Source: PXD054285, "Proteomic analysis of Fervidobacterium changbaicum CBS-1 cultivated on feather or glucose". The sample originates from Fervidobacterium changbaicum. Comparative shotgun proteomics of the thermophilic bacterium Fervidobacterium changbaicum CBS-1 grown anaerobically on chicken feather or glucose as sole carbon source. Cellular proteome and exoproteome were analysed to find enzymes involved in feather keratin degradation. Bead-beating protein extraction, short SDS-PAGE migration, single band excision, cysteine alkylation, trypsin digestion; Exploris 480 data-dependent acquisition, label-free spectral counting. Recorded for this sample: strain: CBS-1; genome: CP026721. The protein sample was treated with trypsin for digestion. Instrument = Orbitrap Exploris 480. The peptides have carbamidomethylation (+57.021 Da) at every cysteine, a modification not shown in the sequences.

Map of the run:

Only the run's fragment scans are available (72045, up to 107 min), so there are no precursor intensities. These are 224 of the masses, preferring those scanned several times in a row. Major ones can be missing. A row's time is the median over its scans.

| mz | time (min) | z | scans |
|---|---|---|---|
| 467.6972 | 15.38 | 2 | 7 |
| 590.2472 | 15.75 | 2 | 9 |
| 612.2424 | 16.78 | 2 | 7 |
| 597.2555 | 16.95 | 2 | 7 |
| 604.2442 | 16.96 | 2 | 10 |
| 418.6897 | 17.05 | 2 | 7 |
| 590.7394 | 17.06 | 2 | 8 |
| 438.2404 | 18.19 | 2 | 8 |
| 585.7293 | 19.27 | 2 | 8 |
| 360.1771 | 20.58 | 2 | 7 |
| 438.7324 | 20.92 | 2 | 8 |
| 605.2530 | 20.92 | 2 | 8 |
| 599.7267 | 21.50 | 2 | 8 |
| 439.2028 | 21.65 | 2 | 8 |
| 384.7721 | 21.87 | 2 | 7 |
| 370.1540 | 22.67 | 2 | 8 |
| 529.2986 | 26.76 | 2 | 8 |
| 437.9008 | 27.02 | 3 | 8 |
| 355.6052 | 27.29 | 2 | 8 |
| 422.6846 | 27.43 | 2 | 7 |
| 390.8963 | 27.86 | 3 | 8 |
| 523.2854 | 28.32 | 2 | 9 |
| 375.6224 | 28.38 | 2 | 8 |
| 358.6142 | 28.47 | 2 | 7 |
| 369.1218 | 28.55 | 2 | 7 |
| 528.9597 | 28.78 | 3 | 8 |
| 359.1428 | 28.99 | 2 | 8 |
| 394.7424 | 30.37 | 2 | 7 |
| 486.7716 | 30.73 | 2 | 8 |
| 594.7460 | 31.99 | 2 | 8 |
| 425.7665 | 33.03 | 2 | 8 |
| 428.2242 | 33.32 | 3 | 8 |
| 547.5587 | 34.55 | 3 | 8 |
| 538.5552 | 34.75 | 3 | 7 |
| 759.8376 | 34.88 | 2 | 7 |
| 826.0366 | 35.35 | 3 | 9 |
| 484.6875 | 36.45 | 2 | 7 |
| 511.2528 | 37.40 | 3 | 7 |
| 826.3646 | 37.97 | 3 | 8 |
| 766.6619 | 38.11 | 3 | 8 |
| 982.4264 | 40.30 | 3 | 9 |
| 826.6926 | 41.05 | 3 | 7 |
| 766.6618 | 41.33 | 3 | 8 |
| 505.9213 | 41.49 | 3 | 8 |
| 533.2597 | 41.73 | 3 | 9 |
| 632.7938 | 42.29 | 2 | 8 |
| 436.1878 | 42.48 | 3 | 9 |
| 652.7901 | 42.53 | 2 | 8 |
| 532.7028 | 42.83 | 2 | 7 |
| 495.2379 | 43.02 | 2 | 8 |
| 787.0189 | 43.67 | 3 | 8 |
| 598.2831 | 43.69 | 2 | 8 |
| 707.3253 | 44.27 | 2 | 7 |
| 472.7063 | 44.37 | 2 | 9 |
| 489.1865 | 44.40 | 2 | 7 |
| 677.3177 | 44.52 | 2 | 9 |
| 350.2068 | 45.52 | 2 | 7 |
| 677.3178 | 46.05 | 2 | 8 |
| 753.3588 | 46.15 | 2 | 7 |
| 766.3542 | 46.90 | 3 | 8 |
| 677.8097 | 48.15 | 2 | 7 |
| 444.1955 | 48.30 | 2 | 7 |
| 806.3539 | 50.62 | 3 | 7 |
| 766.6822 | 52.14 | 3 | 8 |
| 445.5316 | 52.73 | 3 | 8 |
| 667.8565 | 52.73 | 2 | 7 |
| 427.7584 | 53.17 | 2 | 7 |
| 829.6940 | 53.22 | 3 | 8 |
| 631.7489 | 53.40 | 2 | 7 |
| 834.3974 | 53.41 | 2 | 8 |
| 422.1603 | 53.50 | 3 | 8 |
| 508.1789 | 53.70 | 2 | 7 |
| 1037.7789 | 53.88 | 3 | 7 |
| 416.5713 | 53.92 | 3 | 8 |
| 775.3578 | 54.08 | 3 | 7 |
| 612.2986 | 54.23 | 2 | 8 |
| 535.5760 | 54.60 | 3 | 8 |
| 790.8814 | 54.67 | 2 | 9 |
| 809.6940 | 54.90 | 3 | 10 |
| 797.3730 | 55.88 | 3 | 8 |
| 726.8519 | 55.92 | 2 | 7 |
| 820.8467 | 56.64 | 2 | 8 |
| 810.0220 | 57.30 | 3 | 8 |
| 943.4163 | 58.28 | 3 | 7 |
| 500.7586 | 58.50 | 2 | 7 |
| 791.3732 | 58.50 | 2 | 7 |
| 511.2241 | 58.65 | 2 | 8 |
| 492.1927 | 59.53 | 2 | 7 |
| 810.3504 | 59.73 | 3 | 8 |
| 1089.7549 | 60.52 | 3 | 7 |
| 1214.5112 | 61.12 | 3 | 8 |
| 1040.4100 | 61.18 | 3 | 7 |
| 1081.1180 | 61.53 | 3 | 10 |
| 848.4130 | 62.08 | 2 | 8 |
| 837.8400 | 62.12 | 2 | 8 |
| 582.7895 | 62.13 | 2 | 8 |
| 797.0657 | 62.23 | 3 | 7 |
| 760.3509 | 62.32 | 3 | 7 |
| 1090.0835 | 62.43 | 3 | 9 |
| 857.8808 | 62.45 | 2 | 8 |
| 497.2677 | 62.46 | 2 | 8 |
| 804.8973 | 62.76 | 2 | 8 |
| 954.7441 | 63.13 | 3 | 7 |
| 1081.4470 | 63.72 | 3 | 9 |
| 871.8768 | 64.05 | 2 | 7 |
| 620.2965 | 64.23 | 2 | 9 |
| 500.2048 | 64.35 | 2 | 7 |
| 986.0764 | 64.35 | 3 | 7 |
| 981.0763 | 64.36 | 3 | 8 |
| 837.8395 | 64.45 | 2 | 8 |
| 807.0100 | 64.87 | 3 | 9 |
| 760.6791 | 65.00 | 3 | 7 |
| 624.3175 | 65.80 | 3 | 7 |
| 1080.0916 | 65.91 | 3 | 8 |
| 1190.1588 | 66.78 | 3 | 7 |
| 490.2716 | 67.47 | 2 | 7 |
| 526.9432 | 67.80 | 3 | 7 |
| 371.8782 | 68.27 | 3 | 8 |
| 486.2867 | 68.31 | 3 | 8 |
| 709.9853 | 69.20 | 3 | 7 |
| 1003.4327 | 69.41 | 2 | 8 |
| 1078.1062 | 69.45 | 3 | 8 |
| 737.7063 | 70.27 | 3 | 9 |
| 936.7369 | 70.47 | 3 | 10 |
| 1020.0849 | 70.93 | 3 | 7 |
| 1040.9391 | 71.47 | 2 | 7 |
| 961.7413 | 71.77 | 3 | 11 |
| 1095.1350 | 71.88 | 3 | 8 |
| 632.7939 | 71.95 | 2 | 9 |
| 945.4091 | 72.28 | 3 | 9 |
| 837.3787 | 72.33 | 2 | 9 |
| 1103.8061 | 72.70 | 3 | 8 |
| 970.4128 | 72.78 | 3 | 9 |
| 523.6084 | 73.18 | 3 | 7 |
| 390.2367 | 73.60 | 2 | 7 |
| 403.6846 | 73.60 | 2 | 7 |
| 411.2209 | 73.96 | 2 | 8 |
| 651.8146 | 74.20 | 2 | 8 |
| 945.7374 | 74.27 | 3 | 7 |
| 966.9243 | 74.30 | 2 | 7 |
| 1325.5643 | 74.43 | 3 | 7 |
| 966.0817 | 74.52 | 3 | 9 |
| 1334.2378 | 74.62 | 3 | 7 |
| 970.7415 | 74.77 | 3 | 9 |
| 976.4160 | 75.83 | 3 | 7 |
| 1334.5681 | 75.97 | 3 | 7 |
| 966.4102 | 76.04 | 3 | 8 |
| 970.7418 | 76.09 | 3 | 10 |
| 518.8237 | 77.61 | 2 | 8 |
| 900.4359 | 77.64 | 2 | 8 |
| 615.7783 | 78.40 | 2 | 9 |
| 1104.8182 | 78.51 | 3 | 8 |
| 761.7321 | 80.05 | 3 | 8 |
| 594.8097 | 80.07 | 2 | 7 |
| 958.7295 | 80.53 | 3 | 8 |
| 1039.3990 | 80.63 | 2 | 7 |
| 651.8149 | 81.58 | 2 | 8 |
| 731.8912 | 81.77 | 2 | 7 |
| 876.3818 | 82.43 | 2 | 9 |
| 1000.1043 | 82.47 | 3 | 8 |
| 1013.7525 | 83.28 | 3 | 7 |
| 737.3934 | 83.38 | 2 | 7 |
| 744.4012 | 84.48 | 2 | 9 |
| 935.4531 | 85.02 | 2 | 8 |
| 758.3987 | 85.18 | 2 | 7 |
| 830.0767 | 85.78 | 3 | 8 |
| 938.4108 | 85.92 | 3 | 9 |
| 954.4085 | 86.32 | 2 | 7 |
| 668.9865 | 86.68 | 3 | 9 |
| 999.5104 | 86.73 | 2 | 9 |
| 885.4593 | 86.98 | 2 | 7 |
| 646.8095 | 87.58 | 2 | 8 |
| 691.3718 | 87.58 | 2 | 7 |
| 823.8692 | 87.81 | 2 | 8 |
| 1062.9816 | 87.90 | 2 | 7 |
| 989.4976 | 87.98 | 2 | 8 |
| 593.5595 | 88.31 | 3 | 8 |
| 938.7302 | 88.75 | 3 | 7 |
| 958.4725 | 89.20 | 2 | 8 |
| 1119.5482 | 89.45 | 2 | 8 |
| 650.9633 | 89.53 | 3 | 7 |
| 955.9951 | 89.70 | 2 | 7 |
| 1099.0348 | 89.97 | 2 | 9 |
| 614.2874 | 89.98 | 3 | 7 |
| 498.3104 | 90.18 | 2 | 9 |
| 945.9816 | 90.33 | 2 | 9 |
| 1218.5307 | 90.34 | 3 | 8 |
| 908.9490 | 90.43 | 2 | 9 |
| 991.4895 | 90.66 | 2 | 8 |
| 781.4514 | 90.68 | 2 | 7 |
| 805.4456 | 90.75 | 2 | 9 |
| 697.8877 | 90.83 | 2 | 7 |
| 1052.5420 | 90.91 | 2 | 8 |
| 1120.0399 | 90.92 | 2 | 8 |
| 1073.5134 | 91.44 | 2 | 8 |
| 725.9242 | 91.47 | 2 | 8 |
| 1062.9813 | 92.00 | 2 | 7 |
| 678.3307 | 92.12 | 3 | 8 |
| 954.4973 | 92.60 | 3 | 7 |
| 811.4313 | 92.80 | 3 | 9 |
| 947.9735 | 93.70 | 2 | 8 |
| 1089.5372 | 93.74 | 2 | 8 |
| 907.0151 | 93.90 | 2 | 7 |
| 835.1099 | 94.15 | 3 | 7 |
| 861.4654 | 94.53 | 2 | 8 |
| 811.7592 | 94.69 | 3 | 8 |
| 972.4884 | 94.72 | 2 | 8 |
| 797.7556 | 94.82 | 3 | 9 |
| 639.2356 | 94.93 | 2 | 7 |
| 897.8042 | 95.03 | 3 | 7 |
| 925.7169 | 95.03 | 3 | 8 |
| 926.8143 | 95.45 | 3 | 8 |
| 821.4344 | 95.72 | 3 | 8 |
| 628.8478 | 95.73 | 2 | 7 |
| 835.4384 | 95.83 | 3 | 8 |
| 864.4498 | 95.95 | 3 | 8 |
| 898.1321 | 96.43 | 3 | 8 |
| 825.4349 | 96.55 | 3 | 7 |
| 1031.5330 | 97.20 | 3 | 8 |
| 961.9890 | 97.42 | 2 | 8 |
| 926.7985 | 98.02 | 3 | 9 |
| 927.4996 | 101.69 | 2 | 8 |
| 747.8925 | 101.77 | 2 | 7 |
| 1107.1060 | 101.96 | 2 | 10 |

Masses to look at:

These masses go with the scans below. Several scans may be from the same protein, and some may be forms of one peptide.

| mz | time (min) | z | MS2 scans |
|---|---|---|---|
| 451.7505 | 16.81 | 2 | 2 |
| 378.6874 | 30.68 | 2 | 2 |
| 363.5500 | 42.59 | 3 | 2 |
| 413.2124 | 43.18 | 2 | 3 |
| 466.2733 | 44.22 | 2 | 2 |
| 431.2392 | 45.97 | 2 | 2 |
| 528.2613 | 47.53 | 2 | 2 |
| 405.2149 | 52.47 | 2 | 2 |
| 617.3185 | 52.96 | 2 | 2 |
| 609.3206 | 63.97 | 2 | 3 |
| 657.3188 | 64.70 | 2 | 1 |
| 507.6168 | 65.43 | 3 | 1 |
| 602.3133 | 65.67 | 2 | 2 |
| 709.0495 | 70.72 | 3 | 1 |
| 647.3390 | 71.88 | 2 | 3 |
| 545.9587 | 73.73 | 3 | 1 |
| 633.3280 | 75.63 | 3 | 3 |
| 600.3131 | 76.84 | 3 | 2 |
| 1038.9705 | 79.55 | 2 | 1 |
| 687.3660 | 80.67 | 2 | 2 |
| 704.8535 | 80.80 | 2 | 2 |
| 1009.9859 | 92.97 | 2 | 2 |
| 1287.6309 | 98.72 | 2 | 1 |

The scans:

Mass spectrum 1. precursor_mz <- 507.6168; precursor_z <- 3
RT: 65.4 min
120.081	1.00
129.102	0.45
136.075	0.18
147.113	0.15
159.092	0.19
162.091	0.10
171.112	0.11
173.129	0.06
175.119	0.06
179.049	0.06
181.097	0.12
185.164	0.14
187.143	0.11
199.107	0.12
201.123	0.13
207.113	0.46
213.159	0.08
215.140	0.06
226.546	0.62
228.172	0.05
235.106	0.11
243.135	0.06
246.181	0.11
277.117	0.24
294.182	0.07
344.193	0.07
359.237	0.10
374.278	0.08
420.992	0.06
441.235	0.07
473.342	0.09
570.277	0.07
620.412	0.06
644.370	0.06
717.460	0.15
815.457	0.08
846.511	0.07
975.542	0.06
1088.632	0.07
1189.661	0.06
Match: FSPTLEEPFVKVK (almost certain)
Interpreted peaks:
120.081  immonium F
207.113  a2
129.102  y1-H2O
147.113  y1
717.460  y6
181.097  internal-PT-H2O
199.107  internal-PT
187.143  internal-TL-CO
171.112  internal-PT-CO
246.181  y2
235.106  b2
359.237  y6(2+)
473.342  y4
374.278  y3
1088.632  y9
846.511  y7
570.277  internal-PTLEE
441.235  internal-PTLE
243.135  internal-LE
975.542  y8
215.140  internal-TL
620.412  y5
1189.661  y10
228.172  y2-H2O

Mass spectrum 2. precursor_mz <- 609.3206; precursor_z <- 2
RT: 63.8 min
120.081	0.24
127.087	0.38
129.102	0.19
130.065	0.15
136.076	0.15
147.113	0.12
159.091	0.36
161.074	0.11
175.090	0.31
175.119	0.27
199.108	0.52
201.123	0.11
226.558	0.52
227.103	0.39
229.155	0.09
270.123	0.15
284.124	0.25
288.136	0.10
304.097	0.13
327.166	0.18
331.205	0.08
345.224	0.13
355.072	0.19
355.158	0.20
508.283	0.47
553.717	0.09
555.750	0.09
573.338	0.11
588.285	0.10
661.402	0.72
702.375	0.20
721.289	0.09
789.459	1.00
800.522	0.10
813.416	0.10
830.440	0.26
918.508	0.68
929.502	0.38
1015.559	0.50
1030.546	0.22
Match: AMPEGAPYILR (almost certain)
Interpreted peaks:
789.459  y7
661.402  y5
918.508  y8
199.108  internal-PE-CO
1015.559  y9
508.283  y9(2+)
227.103  internal-PE
175.090  a2
175.119  y1
284.124  internal-PEG
136.076  immonium Y
331.205  y5(2+)

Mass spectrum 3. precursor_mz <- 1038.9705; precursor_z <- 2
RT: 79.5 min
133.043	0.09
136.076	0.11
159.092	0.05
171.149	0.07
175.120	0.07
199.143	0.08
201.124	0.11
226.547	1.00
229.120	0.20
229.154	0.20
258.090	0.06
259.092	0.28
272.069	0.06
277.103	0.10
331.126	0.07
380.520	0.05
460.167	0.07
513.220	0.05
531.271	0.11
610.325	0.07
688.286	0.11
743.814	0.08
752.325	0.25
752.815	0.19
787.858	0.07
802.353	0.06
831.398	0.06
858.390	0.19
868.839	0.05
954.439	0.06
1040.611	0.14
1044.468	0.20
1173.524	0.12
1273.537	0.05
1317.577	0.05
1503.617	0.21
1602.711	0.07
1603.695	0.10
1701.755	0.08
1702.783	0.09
Match: YCNIHGLWEGSADVVVEE (almost certain)
Interpreted peaks:
259.092  y2-H2O
752.325  b13(2+)
1503.617  b13
1044.468  b8
858.390  b7
1173.524  b9
136.076  immonium Y
688.286  b5
277.103  y2
133.043  immonium C(cam)
743.814  b13-NH3(2+)
1701.755  b15
331.126  internal-GSAD
1602.711  b14
1317.577  b11
159.092  immonium W

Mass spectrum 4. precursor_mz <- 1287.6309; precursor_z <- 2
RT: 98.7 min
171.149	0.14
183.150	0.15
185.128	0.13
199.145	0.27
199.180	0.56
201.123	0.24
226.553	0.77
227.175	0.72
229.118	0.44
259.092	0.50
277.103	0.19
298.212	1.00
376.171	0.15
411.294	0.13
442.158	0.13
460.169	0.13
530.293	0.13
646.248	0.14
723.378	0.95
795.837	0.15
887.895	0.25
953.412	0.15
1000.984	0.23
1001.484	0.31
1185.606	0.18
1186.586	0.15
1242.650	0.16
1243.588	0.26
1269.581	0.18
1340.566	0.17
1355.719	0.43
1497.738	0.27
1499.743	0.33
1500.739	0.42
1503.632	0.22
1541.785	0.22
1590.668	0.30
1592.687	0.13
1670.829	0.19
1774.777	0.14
Against scan 3, this peptide measures about 497.32 Da heavier. The peaks in common include scan 3's y2. Moved by the same mass, divided by the ion's charge: that scan's b5 to 1185.606 (b10 here), b7 to 1355.719 (b12 here), b8 to 1541.785 (b13 here), b9 to 1670.829 (b14 here), b13(2+) to 1000.984 (b18(2+) here).
Match: LIALSYCNIHGLWEGSADVVVEE (almost certain)
Interpreted peaks:
298.212  b3
227.175  b2
199.180  a2
259.092  y2-H2O
1355.719  b12
1001.484  b18(2+) 13C
1000.984  b18(2+)
1541.785  b13
1670.829  b14
277.103  y2
1185.606  b10
1242.650  b11
376.171  y3
411.294  b4

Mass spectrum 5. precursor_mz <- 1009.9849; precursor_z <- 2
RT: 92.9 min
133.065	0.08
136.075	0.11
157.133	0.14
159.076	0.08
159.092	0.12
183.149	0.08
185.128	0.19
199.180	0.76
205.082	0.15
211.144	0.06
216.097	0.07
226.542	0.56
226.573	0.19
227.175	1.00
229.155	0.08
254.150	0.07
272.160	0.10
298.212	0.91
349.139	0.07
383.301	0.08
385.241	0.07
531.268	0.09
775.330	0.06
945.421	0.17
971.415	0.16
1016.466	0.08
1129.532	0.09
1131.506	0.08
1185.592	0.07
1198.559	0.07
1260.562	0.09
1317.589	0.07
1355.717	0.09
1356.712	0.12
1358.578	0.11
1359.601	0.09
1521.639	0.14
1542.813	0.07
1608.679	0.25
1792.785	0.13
Against scan 4, this peptide measures about 555.29 Da lighter. Shared peaks include scan 4's b2, b3, b10 and b12.
Match: LIALSYCNIHGLWEGSAD (almost certain)
Interpreted peaks:
227.175  b2
298.212  b3
199.180  a2
1608.679  y14
185.128  internal-IA
971.415  y9
205.082  y2
157.133  internal-IA-CO
1521.639  y13
1792.785  y16
159.092  immonium W
1356.712  b12 13C
136.075  immonium Y
1358.578  y12
272.160  internal-ALS
1355.717  b12
159.076  internal-SA
385.241  internal-IALS
349.139  y4
254.150  internal-ALS-H2O
1185.592  b10
1198.559  y11
216.097  internal-GSA

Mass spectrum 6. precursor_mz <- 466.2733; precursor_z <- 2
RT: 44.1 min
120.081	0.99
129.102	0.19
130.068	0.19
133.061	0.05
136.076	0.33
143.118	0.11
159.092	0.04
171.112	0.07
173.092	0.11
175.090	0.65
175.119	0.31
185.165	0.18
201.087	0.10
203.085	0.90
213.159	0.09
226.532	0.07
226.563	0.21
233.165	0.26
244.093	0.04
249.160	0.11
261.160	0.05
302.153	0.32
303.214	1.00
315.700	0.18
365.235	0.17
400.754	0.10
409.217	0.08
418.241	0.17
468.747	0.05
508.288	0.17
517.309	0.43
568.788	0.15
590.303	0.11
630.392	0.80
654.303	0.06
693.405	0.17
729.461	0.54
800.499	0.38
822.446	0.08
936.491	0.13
Match: MK[Acetyl]IVKDR (about even)
Interpreted peaks:
630.392  y5
517.309  y4
800.499  y6
302.153  b2
175.119  y1
315.700  y5(2+)
418.241  y3
143.118  immonium K(ac)
400.754  y6(2+)
Likely interfering peptide: FLAENEGKVFSR, charge 3, m/z 466.25; its peaks: b2 261.160, y3 409.217, y4 508.288, y6 693.405, y7 822.446, y8 936.491

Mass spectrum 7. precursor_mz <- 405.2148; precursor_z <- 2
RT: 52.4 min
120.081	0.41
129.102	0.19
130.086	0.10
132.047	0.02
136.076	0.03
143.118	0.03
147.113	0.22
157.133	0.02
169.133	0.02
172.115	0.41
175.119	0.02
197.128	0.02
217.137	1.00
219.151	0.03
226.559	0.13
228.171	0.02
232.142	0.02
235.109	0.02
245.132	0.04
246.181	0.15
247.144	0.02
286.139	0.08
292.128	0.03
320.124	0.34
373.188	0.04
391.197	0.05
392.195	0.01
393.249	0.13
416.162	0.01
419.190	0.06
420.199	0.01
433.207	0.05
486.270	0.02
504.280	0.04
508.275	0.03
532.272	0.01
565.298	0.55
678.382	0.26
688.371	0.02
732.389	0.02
Match: MIGDFVK (almost certain)
Interpreted peaks:
217.137  a2
565.298  y5
120.081  immonium F
320.124  internal-GDF
678.382  y6
147.113  y1
129.102  y1-H2O
246.181  y2
393.249  y3
130.086  y1-NH3
286.139  internal-IGD
419.190  internal-GDFV
433.207  internal-IGDF
245.132  b2
508.275  y4
219.151  internal-FV-CO
247.144  internal-FV
228.171  y2-H2O

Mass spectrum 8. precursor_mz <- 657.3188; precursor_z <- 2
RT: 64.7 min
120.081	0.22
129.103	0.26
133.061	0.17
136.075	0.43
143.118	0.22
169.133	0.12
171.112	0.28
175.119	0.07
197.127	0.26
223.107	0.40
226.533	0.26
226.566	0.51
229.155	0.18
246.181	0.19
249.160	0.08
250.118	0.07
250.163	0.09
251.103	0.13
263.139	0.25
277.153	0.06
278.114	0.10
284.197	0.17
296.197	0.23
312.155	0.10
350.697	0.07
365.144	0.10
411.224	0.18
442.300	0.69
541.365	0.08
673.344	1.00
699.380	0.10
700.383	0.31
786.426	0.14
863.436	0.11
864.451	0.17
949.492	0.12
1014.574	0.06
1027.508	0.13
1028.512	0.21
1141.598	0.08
Match: SYNYLPAICGR (almost certain)
Interpreted peaks:
673.344  y6
136.075  immonium Y
223.107  a2
786.426  y7
251.103  b2
949.492  y8
365.144  b3
175.119  y1

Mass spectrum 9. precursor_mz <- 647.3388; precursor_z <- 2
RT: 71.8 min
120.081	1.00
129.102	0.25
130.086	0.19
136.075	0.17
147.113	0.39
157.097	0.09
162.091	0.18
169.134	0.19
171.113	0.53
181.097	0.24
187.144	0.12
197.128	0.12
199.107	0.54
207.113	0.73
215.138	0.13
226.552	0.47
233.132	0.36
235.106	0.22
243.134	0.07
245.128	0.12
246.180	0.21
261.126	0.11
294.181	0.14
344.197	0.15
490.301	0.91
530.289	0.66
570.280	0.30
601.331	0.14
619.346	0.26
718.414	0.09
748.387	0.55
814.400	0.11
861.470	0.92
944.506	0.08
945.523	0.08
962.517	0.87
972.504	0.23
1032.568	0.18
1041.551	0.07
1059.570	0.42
Relative to scan 1, the neutral mass is about 227.17 Da lighter. The peaks in common include that scan's b2, y1 and y2. Shifted by that mass: scan 1's y6 to 490.301 (y4 here), y7 to 619.346 (y5 here), y8 to 748.387 (y6 here), y9 to 861.470 (y7 here), y10 to 962.517 (y8 here).
Match: FSPTLEEPFVK (almost certain)
Interpreted peaks:
120.081  immonium F
861.470  y7
490.301  y4
962.517  y8
207.113  a2
530.289  y9(2+)
748.387  y6
199.107  internal-PT
171.113  internal-PT-CO
1059.570  y9
147.113  y1
570.280  internal-PTLEE
619.346  y5
129.102  y1-H2O
181.097  internal-PT-H2O
235.106  b2
246.180  y2
130.086  y1-NH3
344.197  internal-PFV
601.331  y5-H2O
215.138  internal-TL
245.128  internal-PF
197.128  internal-TL-H2O
187.144  internal-TL-CO
944.506  y8-H2O
243.134  internal-LE
1041.551  y9-H2O

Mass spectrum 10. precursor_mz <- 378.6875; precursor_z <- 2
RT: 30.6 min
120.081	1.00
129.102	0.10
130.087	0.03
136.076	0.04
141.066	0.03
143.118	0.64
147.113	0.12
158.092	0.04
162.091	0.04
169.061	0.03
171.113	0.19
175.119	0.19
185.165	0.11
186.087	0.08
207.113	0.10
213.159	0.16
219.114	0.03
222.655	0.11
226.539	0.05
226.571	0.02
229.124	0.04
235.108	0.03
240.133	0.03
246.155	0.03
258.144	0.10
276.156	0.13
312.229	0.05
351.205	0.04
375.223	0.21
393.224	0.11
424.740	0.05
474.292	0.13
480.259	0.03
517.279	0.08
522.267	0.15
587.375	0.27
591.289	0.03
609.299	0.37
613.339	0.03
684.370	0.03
Match: not identified

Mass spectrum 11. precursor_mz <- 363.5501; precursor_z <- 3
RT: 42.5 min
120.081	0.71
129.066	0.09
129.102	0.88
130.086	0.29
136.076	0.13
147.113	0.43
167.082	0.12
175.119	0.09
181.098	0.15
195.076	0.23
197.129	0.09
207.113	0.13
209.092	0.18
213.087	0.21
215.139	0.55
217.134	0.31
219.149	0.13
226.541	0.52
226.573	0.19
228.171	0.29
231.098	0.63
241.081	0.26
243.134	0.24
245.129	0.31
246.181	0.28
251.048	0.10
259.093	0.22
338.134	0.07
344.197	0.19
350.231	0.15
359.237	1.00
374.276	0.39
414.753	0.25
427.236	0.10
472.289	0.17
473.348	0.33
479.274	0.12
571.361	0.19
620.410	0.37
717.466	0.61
Relative to scan 1, the neutral mass is about 432.20 Da lighter. The peaks in common include that scan's y1, y2, y3, y4, y5, y6 and y6(2+).
Match: LEEPFVKVK (almost certain)
Interpreted peaks:
359.237  y6(2+)
129.102  y1-H2O
120.081  immonium F
231.098  internal-EE-CO
717.466  y6
215.139  a2
147.113  y1
374.276  y3
620.410  y5
473.348  y4
217.134  internal-PF-CO
245.129  internal-PF
228.171  y2-H2O
130.086  y1-NH3
246.181  y2
241.081  internal-EE-H2O
414.753  y7-H2O(2+)
243.134  b2
259.093  internal-EE
344.197  internal-PFV
571.361  internal-PFVKV
472.289  internal-PFVK
479.274  y8-H2O(2+)

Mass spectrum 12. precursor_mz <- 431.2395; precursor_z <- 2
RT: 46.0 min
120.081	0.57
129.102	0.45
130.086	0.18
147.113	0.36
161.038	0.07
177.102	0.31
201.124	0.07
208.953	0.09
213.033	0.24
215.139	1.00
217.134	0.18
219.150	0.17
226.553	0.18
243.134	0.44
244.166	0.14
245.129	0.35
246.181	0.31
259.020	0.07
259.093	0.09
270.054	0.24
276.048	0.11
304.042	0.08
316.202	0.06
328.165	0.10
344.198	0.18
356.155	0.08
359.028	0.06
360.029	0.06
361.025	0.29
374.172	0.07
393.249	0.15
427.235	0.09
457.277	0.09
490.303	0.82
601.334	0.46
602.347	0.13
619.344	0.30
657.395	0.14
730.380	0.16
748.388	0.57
Relative to scan 11, the neutral mass is about 227.16 Da lighter. Recurring here: scan 11's b2, y1 and y2. Moved by the same mass: that scan's y5 to 393.249 (y3 here), y6 to 490.303 (y4 here).
Match: LEEPFVK (almost certain)
Interpreted peaks:
215.139  a2
490.303  y4
748.388  y6
120.081  immonium F
601.334  y5-H2O
129.102  y1-H2O
243.134  b2
147.113  y1
245.129  internal-PF
246.181  y2
619.344  y5
344.198  internal-PFV
130.086  y1-NH3
217.134  internal-PF-CO
730.380  y6-H2O
393.249  y3
259.093  internal-EE
374.172  internal-EPF

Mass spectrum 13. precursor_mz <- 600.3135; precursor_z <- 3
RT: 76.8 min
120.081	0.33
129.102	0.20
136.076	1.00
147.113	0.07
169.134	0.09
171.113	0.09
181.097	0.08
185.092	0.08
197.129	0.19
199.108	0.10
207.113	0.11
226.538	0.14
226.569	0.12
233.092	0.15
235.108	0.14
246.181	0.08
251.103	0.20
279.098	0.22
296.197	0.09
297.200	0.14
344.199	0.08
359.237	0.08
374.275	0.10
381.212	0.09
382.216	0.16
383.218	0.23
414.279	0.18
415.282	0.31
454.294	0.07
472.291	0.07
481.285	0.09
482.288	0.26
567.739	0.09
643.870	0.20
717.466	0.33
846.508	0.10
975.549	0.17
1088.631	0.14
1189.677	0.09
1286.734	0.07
Against scan 1, the neutral mass is about 278.09 Da heavier. Shared peaks include that scan's y2, y3, y6, y6(2+), y7, y8, y9 and y10.
Match: YDFSPTLEEPFVKVK (almost certain)
Interpreted peaks:
136.076  immonium Y
717.466  y6
120.081  immonium F
279.098  b2
643.870  y11(2+)
251.103  a2
129.102  y1-H2O
975.549  y8
1088.631  y9
235.108  internal-FS
207.113  internal-FS-CO
199.108  internal-PT
846.508  y7
374.275  y3
171.113  internal-PT-CO
1189.677  y10
246.181  y2
181.097  internal-PT-H2O
359.237  y6(2+)
344.199  internal-PFV
185.092  internal-SP
1286.734  y11
472.291  internal-PFVK
147.113  y1

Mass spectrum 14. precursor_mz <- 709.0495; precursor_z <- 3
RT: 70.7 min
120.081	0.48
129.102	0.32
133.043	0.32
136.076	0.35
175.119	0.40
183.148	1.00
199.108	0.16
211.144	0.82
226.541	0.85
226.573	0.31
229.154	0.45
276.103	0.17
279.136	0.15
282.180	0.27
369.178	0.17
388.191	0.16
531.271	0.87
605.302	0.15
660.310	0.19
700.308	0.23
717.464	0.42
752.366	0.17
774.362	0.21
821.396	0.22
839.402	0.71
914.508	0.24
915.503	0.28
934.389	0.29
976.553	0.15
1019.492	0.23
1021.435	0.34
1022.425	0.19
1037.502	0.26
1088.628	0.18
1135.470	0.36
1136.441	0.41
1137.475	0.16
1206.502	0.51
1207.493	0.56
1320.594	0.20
Relative to scan 13, this peptide measures about 326.21 Da heavier. Shared peaks include scan 13's y6 and y9. Moved by the same mass: scan 13's b2 to 605.302 (b5 here).
Match: IGRYDFSPTLEEPFVKVK (highly likely)
Interpreted peaks:
839.402  b7
120.081  immonium F
229.154  y2-NH3
717.464  y6
136.076  immonium Y
129.102  y1-H2O
1037.502  b9
1019.492  b9-H2O
821.396  b7-H2O
1088.628  y9
752.366  b6
605.302  b5

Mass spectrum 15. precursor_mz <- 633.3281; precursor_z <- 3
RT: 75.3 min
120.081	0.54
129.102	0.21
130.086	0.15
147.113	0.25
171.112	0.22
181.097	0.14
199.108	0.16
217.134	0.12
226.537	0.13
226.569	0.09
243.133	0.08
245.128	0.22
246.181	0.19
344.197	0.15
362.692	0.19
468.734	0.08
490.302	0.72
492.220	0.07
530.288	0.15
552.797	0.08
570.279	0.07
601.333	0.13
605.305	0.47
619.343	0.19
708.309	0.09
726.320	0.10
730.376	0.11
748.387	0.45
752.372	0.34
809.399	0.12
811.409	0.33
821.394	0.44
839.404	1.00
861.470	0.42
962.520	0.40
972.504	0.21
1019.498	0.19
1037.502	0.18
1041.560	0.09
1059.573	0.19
Relative to scan 14, the neutral mass is about 227.16 Da lighter. Shared peaks include scan 14's b5, b6, b7 and b9. Shifted by that mass: that scan's y6 to 490.302 (y4 here), y9 to 861.470 (y7 here).
Match: IGRYDFSPTLEEPFVK (almost certain)
Interpreted peaks:
839.404  b7
490.302  y4
120.081  immonium F
605.305  b5
748.387  y6
821.394  b7-H2O
861.470  y7
962.520  y8
752.372  b6
811.409  a7
147.113  y1
245.128  internal-PF
171.112  b2
129.102  y1-H2O
246.181  y2
1059.573  y9
1019.498  b9-H2O
619.343  y5
1037.502  b9
199.108  internal-PT
130.086  y1-NH3
530.288  y9(2+)
344.197  internal-PFV
181.097  internal-PT-H2O
601.333  y5-H2O
217.134  internal-PF-CO
730.376  y6-H2O
1041.560  y9-H2O
243.133  internal-LE
468.734  b8(2+)
492.220  internal-GRYD
570.279  internal-PTLEE

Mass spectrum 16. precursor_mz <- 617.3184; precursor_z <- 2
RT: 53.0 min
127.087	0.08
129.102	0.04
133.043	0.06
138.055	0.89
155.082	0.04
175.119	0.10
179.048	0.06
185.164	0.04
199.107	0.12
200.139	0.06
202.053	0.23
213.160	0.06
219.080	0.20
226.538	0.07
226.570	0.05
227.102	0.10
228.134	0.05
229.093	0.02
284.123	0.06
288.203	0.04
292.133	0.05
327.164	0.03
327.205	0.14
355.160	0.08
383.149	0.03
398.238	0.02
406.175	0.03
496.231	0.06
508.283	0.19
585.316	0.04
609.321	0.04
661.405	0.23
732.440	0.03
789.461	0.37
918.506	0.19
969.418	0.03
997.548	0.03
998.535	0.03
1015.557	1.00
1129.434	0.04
Against scan 2, the neutral mass is about 16.00 Da heavier. Shared peaks include that scan's y1, y5, y7, y8, y9 and y9(2+).
Match: AM[Oxidation]PEGAPYILR (almost certain)
Interpreted peaks:
1015.557  y9
789.461  y7
661.405  y5
219.080  b2
918.506  y8
508.283  y9(2+)
199.107  internal-PE-CO
227.102  internal-PE
175.119  y1
355.160  internal-PEGA
284.123  internal-PEG
585.316  p-CH4SO(2+)
155.082  b2-CH4SO
288.203  y2
997.548  y9-H2O
732.440  y6
998.535  y9-NH3

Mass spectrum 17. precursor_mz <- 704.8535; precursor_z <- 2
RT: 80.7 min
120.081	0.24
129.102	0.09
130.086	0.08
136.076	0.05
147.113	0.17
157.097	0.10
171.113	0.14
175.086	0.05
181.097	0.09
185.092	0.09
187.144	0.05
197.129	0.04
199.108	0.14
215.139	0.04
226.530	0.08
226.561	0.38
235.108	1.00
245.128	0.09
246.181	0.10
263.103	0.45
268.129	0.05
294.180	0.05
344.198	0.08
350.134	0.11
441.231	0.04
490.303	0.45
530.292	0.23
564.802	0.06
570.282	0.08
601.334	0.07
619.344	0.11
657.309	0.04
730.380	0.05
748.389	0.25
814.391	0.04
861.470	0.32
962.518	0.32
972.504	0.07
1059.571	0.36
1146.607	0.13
Relative to scan 9, this peptide measures about 115.03 Da heavier. The peaks in common include scan 9's y2, y4, y5, y6, y7, y8, y9 and y9(2+). Shifted by that mass: that scan's b2 to 350.134 (b3 here).
Match: DFSPTLEEPFVK (almost certain)
Interpreted peaks:
235.108  a2
490.303  y4
263.103  b2
1059.571  y9
962.518  y8
861.470  y7
748.389  y6
120.081  immonium F
530.292  y9(2+)
147.113  y1
171.113  internal-PT-CO
199.108  internal-PT
1146.607  y10
619.344  y5
350.134  b3
157.097  internal-SP-CO
246.181  y2
185.092  internal-SP
245.128  internal-PF
129.102  y1-H2O
181.097  internal-PT-H2O
130.086  y1-NH3
344.198  internal-PFV
601.334  y5-H2O
564.802  y10-H2O(2+)
187.144  internal-TL-CO
730.380  y6-H2O
197.129  internal-TL-H2O
441.231  internal-PTLE
215.139  internal-TL

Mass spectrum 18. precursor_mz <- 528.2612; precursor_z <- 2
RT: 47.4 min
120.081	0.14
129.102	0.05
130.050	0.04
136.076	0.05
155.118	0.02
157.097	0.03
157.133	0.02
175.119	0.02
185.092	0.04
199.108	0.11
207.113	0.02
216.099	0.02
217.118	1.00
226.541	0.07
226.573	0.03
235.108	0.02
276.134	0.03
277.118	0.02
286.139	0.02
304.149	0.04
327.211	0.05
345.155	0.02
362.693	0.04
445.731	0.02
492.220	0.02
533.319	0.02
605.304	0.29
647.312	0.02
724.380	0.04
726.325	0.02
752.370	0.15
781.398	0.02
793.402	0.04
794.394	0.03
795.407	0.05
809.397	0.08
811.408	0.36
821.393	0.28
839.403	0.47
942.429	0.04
Relative to scan 15, the neutral mass is about 842.45 Da lighter. Shared peaks include scan 15's b5, b6 and b7. Shifted by that mass: that scan's y9 to 217.118 (y2 here).
Match: IGRYDFSPT (almost certain)
Interpreted peaks:
217.118  y2
839.403  b7
811.408  a7
605.304  b5
821.393  b7-H2O
752.370  b6
120.081  immonium F
199.108  y2-H2O
136.076  immonium Y
327.211  b3
304.149  y3
724.380  a6
185.092  internal-SP
942.429  y8
157.097  internal-SP-CO
286.139  y3-H2O
207.113  internal-FS-CO
492.220  internal-GRYD
235.108  internal-FS

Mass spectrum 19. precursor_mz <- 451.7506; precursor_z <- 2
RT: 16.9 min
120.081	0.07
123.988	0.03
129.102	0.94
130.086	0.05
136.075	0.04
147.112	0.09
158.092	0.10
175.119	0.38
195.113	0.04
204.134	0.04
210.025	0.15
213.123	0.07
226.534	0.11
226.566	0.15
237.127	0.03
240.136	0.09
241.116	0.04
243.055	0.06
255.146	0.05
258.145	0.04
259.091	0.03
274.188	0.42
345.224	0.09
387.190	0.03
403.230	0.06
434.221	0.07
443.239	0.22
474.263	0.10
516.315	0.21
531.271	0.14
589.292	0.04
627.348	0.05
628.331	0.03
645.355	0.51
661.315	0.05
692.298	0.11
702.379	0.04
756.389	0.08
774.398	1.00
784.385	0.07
Match: KEELVER (almost certain)
Interpreted peaks:
774.398  y6
645.355  y5
175.119  y1
443.239  p-NH3(2+)
516.315  y4
158.092  y1-NH3
240.136  b2-H2O
756.389  y6-H2O
403.230  y3
627.348  y5-H2O
241.116  b2-NH3
258.145  b2
628.331  y5-NH3
387.190  b3
259.091  internal-EE

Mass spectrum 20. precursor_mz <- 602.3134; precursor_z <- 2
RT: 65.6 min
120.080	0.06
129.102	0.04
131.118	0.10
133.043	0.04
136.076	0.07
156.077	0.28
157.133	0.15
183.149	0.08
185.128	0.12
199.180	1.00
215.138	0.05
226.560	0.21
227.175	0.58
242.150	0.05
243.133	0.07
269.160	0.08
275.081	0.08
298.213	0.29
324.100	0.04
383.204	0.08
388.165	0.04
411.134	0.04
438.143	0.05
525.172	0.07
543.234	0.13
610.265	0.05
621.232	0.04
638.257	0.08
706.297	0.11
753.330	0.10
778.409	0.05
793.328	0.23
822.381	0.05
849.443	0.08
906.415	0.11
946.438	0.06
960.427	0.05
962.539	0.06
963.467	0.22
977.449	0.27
Relative to scan 5, this peptide measures about 815.34 Da lighter. Recurring here: that scan's b2 and b3. Shifted by that mass: scan 5's y9 to 156.077 (y1 here), y12 to 543.234 (y4 here), y13 to 706.297 (y5 here), y14 to 793.328 (y6 here), y16 to 977.449 (y8 here).
Match: LIALSYCNIH (almost certain)
Interpreted peaks:
199.180  a2
227.175  b2
298.213  b3
156.077  y1
977.449  y8
793.328  y6
157.133  internal-IA-CO
543.234  y4
185.128  internal-IA
906.415  y7
706.297  y5
275.081  internal-CN
383.204  y3
269.160  y2
136.076  immonium Y
525.172  internal-SYCN
960.427  y8-NH3
438.143  internal-YCN
324.100  internal-YC
388.165  y6-H2O(2+)
133.043  immonium C(cam)
411.134  internal-SYC

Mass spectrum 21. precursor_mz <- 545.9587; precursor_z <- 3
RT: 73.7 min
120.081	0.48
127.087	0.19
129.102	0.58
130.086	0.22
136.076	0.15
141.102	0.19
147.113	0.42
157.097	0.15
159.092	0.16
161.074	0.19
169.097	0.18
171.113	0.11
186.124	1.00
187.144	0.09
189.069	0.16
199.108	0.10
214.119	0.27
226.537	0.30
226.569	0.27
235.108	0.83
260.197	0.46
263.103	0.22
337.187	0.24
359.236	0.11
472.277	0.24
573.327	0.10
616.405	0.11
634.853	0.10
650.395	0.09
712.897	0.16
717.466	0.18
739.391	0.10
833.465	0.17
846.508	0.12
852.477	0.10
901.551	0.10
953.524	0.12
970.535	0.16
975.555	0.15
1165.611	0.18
Relative to scan 1, this peptide measures about 115.03 Da heavier. Recurring here: scan 1's y1, y6, y6(2+), y7 and y8.
Match: DFSPTLEEPFVKVK (highly likely)
Interpreted peaks:
235.108  a2
129.102  y1-H2O
120.081  immonium F
147.113  y1
130.086  y1-NH3
263.103  b2
717.466  y6
975.555  y8
846.508  y7
359.236  y6(2+)

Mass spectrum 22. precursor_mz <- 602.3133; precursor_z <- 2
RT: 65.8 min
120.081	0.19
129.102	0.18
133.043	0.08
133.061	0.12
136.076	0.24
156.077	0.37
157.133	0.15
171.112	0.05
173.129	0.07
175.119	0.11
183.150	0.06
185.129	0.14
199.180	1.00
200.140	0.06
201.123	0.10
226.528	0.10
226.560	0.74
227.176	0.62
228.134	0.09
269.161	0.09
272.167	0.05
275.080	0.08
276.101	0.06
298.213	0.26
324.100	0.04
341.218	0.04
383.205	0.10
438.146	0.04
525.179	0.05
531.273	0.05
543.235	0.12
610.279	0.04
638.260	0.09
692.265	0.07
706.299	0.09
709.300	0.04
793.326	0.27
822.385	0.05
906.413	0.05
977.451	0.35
Same precursor as scan 20 and at about the same time. Shared peaks include scan 20's y1, y2, y3, y4, y5, y6, y7 and y8.
Match: LIALSYCNIH (almost certain)
Interpreted peaks:
199.180  a2
227.176  b2
156.077  y1
977.451  y8
793.326  y6
298.213  b3
136.076  immonium Y
157.133  internal-IA-CO
185.129  internal-IA
543.235  y4
201.123  internal-LS
383.205  y3
228.134  internal-NI
269.161  y2
706.299  y5
275.080  internal-CN
133.043  immonium C(cam)
173.129  internal-LS-CO
200.140  internal-NI-CO
525.179  internal-SYCN
906.413  y7
324.100  internal-YC
438.146  internal-YCN

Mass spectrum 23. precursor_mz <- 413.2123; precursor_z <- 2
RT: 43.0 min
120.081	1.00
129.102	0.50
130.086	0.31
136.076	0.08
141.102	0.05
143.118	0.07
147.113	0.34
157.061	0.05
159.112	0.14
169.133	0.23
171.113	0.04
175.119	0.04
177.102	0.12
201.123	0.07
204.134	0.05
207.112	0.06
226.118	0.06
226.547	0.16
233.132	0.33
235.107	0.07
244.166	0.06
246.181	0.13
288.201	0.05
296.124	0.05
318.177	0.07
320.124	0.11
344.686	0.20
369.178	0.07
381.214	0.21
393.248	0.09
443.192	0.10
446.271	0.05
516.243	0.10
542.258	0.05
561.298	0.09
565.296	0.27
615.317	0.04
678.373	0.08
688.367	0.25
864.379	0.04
Relative to scan 7, this peptide measures about 16.00 Da heavier. Recurring here: scan 7's y1, y2, y3, y5 and y6.
Match: M[Oxidation]IGDFVK (almost certain)
Interpreted peaks:
120.081  immonium F
129.102  y1-H2O
147.113  y1
233.132  a2
130.086  y1-NH3
565.296  y5
381.214  p-CH4SO(2+)
246.181  y2
320.124  internal-GDF
516.243  b5-CH4SO
393.248  y3
678.373  y6
143.118  internal-IG-CO
369.178  b4-CH4SO
171.113  internal-IG

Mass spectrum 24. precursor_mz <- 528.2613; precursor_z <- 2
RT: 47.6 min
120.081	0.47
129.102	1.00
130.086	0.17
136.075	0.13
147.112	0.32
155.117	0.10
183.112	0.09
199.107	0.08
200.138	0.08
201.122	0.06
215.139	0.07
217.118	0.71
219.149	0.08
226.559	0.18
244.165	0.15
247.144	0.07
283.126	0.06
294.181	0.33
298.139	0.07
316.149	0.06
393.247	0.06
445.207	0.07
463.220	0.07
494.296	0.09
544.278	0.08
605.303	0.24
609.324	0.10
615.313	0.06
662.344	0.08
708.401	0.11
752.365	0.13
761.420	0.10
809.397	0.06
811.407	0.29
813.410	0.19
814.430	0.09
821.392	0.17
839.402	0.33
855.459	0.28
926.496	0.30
Same precursor as scan 18 and at about the same time. The peaks in common include scan 18's b5, b6, b7 and y2.
Match: IGRYDFSPT (more likely than not)
Interpreted peaks:
217.118  y2
120.081  immonium F
839.402  b7
811.407  a7
605.303  b5
821.392  b7-H2O
136.075  immonium Y
752.365  b6
199.107  y2-H2O

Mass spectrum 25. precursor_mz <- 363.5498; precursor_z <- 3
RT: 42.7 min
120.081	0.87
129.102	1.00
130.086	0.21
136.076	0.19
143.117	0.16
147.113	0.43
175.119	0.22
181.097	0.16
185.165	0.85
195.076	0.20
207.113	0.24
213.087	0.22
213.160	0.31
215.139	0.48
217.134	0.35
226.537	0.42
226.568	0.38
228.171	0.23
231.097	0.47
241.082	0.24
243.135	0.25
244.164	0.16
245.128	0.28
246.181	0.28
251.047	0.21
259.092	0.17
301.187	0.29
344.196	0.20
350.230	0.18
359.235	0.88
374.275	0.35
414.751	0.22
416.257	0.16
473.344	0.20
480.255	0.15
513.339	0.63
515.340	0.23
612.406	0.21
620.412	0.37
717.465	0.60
The same precursor as scan 11 and at about the same time. Shared peaks include that scan's b2, y1, y2, y3, y4, y5, y6 and y6(2+).
Match: LEEPFVKVK (almost certain)
Interpreted peaks:
129.102  y1-H2O
359.235  y6(2+)
120.081  immonium F
717.465  y6
215.139  a2
147.113  y1
620.412  y5
374.275  y3
246.181  y2
243.135  b2
228.171  y2-H2O
414.751  y7-H2O(2+)
130.086  y1-NH3
344.196  internal-PFV
473.344  y4

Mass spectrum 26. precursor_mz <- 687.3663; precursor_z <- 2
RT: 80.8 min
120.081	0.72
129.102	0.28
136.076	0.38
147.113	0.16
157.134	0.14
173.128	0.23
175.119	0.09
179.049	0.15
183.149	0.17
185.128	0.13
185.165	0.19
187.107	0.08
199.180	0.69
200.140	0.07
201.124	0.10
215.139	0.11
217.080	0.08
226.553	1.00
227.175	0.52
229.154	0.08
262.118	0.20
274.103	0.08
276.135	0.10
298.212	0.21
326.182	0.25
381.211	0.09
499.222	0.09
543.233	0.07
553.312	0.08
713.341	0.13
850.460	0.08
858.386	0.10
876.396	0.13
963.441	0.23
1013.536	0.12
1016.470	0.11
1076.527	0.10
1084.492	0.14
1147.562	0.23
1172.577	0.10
Compared with scan 20, this peptide measures about 170.11 Da heavier. The peaks in common include scan 20's b2 and b3. Moved by the same mass: scan 20's y1 to 326.182 (y3 here), y3 to 553.312 (y5 here), y4 to 713.341 (y6 here), y5 to 876.396 (y7 here), y6 to 963.441 (y8 here).
Match: LIALSYCNIHGL (almost certain)
Interpreted peaks:
199.180  a2
227.175  b2
136.076  immonium Y
326.182  y3
1147.562  y10
963.441  y8
298.212  b3
713.341  y6
876.396  y7
1076.527  y9
553.312  y5

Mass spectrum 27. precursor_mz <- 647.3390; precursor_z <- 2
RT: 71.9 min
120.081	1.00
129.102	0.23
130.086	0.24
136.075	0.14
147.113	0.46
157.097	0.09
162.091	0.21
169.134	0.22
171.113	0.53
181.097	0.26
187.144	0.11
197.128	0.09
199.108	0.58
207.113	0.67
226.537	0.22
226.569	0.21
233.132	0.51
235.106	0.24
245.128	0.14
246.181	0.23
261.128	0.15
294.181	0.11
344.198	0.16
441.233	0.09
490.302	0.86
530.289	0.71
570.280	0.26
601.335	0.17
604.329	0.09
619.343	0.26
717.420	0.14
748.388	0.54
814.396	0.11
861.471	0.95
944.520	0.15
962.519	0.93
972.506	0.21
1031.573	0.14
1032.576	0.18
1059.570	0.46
Same precursor as scan 9 and at about the same time. Recurring here: that scan's y2, y4, y5, y6, y7, y8, y9 and y9(2+).
Match: FSPTLEEPFVK (almost certain)
Interpreted peaks:
120.081  immonium F
861.471  y7
962.519  y8
490.302  y4
530.289  y9(2+)
207.113  a2
199.108  internal-PT
748.388  y6
171.113  internal-PT-CO
1059.570  y9
147.113  y1
619.343  y5
570.280  internal-PTLEE
181.097  internal-PT-H2O
235.106  b2
130.086  y1-NH3
129.102  y1-H2O
246.181  y2
601.335  y5-H2O
344.198  internal-PFV
245.128  internal-PF
441.233  internal-PTLE

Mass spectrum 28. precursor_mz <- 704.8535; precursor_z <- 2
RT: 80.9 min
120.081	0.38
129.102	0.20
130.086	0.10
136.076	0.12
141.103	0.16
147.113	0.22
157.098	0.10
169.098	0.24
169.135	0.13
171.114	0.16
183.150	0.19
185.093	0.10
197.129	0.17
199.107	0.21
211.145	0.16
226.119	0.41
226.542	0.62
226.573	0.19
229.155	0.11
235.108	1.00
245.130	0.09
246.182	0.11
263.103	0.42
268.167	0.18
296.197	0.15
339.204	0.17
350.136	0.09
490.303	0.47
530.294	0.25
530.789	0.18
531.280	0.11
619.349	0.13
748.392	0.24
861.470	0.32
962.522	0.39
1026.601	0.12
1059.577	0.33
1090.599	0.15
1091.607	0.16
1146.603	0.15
The same precursor as scan 17 and at about the same time. Shared peaks include that scan's y4, y5, y6, y7, y8, y9, y9(2+) and y10.
Match: DFSPTLEEPFVK (almost certain)
Interpreted peaks:
235.108  a2
490.303  y4
263.103  b2
962.522  y8
120.081  immonium F
1059.577  y9
861.470  y7
530.294  y9(2+)
748.392  y6
147.113  y1
199.107  internal-PT
129.102  y1-H2O
171.114  internal-PT-CO
1146.603  y10
619.349  y5
229.155  y2-NH3
246.182  y2
185.093  internal-SP
130.086  y1-NH3
157.098  internal-SP-CO
245.130  internal-PF
350.136  b3

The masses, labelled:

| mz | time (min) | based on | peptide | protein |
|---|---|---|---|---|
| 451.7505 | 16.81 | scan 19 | KEELVER | - |
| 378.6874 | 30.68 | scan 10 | unknown | - |
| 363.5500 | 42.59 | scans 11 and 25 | LEEPFVKVK | Neelaredoxin (A0ABX5QUM1) |
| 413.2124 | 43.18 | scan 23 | M[Oxidation]IGDFVK | Neelaredoxin (A0ABX5QUM1) |
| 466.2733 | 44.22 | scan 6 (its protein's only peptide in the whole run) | MK[Acetyl]IVKDR (uncertain) | Tetratricopeptide repeat-containing protein (A0ABX5QSN9), if the peptide is right (rests on one peptide) |
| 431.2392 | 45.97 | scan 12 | LEEPFVK | Neelaredoxin (A0ABX5QUM1) |
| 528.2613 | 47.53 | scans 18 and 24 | IGRYDFSPT | Neelaredoxin (A0ABX5QUM1) |
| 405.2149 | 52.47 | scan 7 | MIGDFVK | Neelaredoxin (A0ABX5QUM1) |
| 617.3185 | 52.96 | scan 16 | AM[Oxidation]PEGAPYILR | Neelaredoxin (A0ABX5QUM1) |
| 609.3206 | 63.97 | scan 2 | AMPEGAPYILR | Neelaredoxin (A0ABX5QUM1) |
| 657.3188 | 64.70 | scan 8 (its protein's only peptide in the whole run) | SYNYLPAICGR | gltA (rests on one peptide) |
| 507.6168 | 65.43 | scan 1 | FSPTLEEPFVKVK | Neelaredoxin (A0ABX5QUM1) |
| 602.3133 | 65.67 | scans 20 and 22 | LIALSYCNIH | Neelaredoxin (A0ABX5QUM1) |
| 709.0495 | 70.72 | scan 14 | IGRYDFSPTLEEPFVKVK | Neelaredoxin (A0ABX5QUM1) |
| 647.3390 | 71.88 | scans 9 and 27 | FSPTLEEPFVK | Neelaredoxin (A0ABX5QUM1) |
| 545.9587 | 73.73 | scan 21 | DFSPTLEEPFVKVK | Neelaredoxin (A0ABX5QUM1) |
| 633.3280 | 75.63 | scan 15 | IGRYDFSPTLEEPFVK | Neelaredoxin (A0ABX5QUM1) |
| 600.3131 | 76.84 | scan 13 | YDFSPTLEEPFVKVK | Neelaredoxin (A0ABX5QUM1) |
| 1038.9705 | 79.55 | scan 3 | YCNIHGLWEGSADVVVEE | Neelaredoxin (A0ABX5QUM1) |
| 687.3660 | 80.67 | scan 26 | LIALSYCNIHGL | Neelaredoxin (A0ABX5QUM1) |
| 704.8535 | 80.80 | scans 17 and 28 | DFSPTLEEPFVK | Neelaredoxin (A0ABX5QUM1) |
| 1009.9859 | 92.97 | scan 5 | LIALSYCNIHGLWEGSAD | Neelaredoxin (A0ABX5QUM1) |
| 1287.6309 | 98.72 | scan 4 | LIALSYCNIHGLWEGSADVVVEE | Neelaredoxin (A0ABX5QUM1) |

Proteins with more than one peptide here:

- Scans 1, 2, 3, 4, 5, 7, 9, 11, 12, 13, 14, 15, 16, 17, 18, 20, 21, 22, 23, 25, 26, 27 and 28: 17 peptides of Neelaredoxin (CBS1_00150, A0ABX5QUM1). These scans cover residues 1-7, 59-87 and 96-118 of its 118 residues. Scan 24 may belong here too.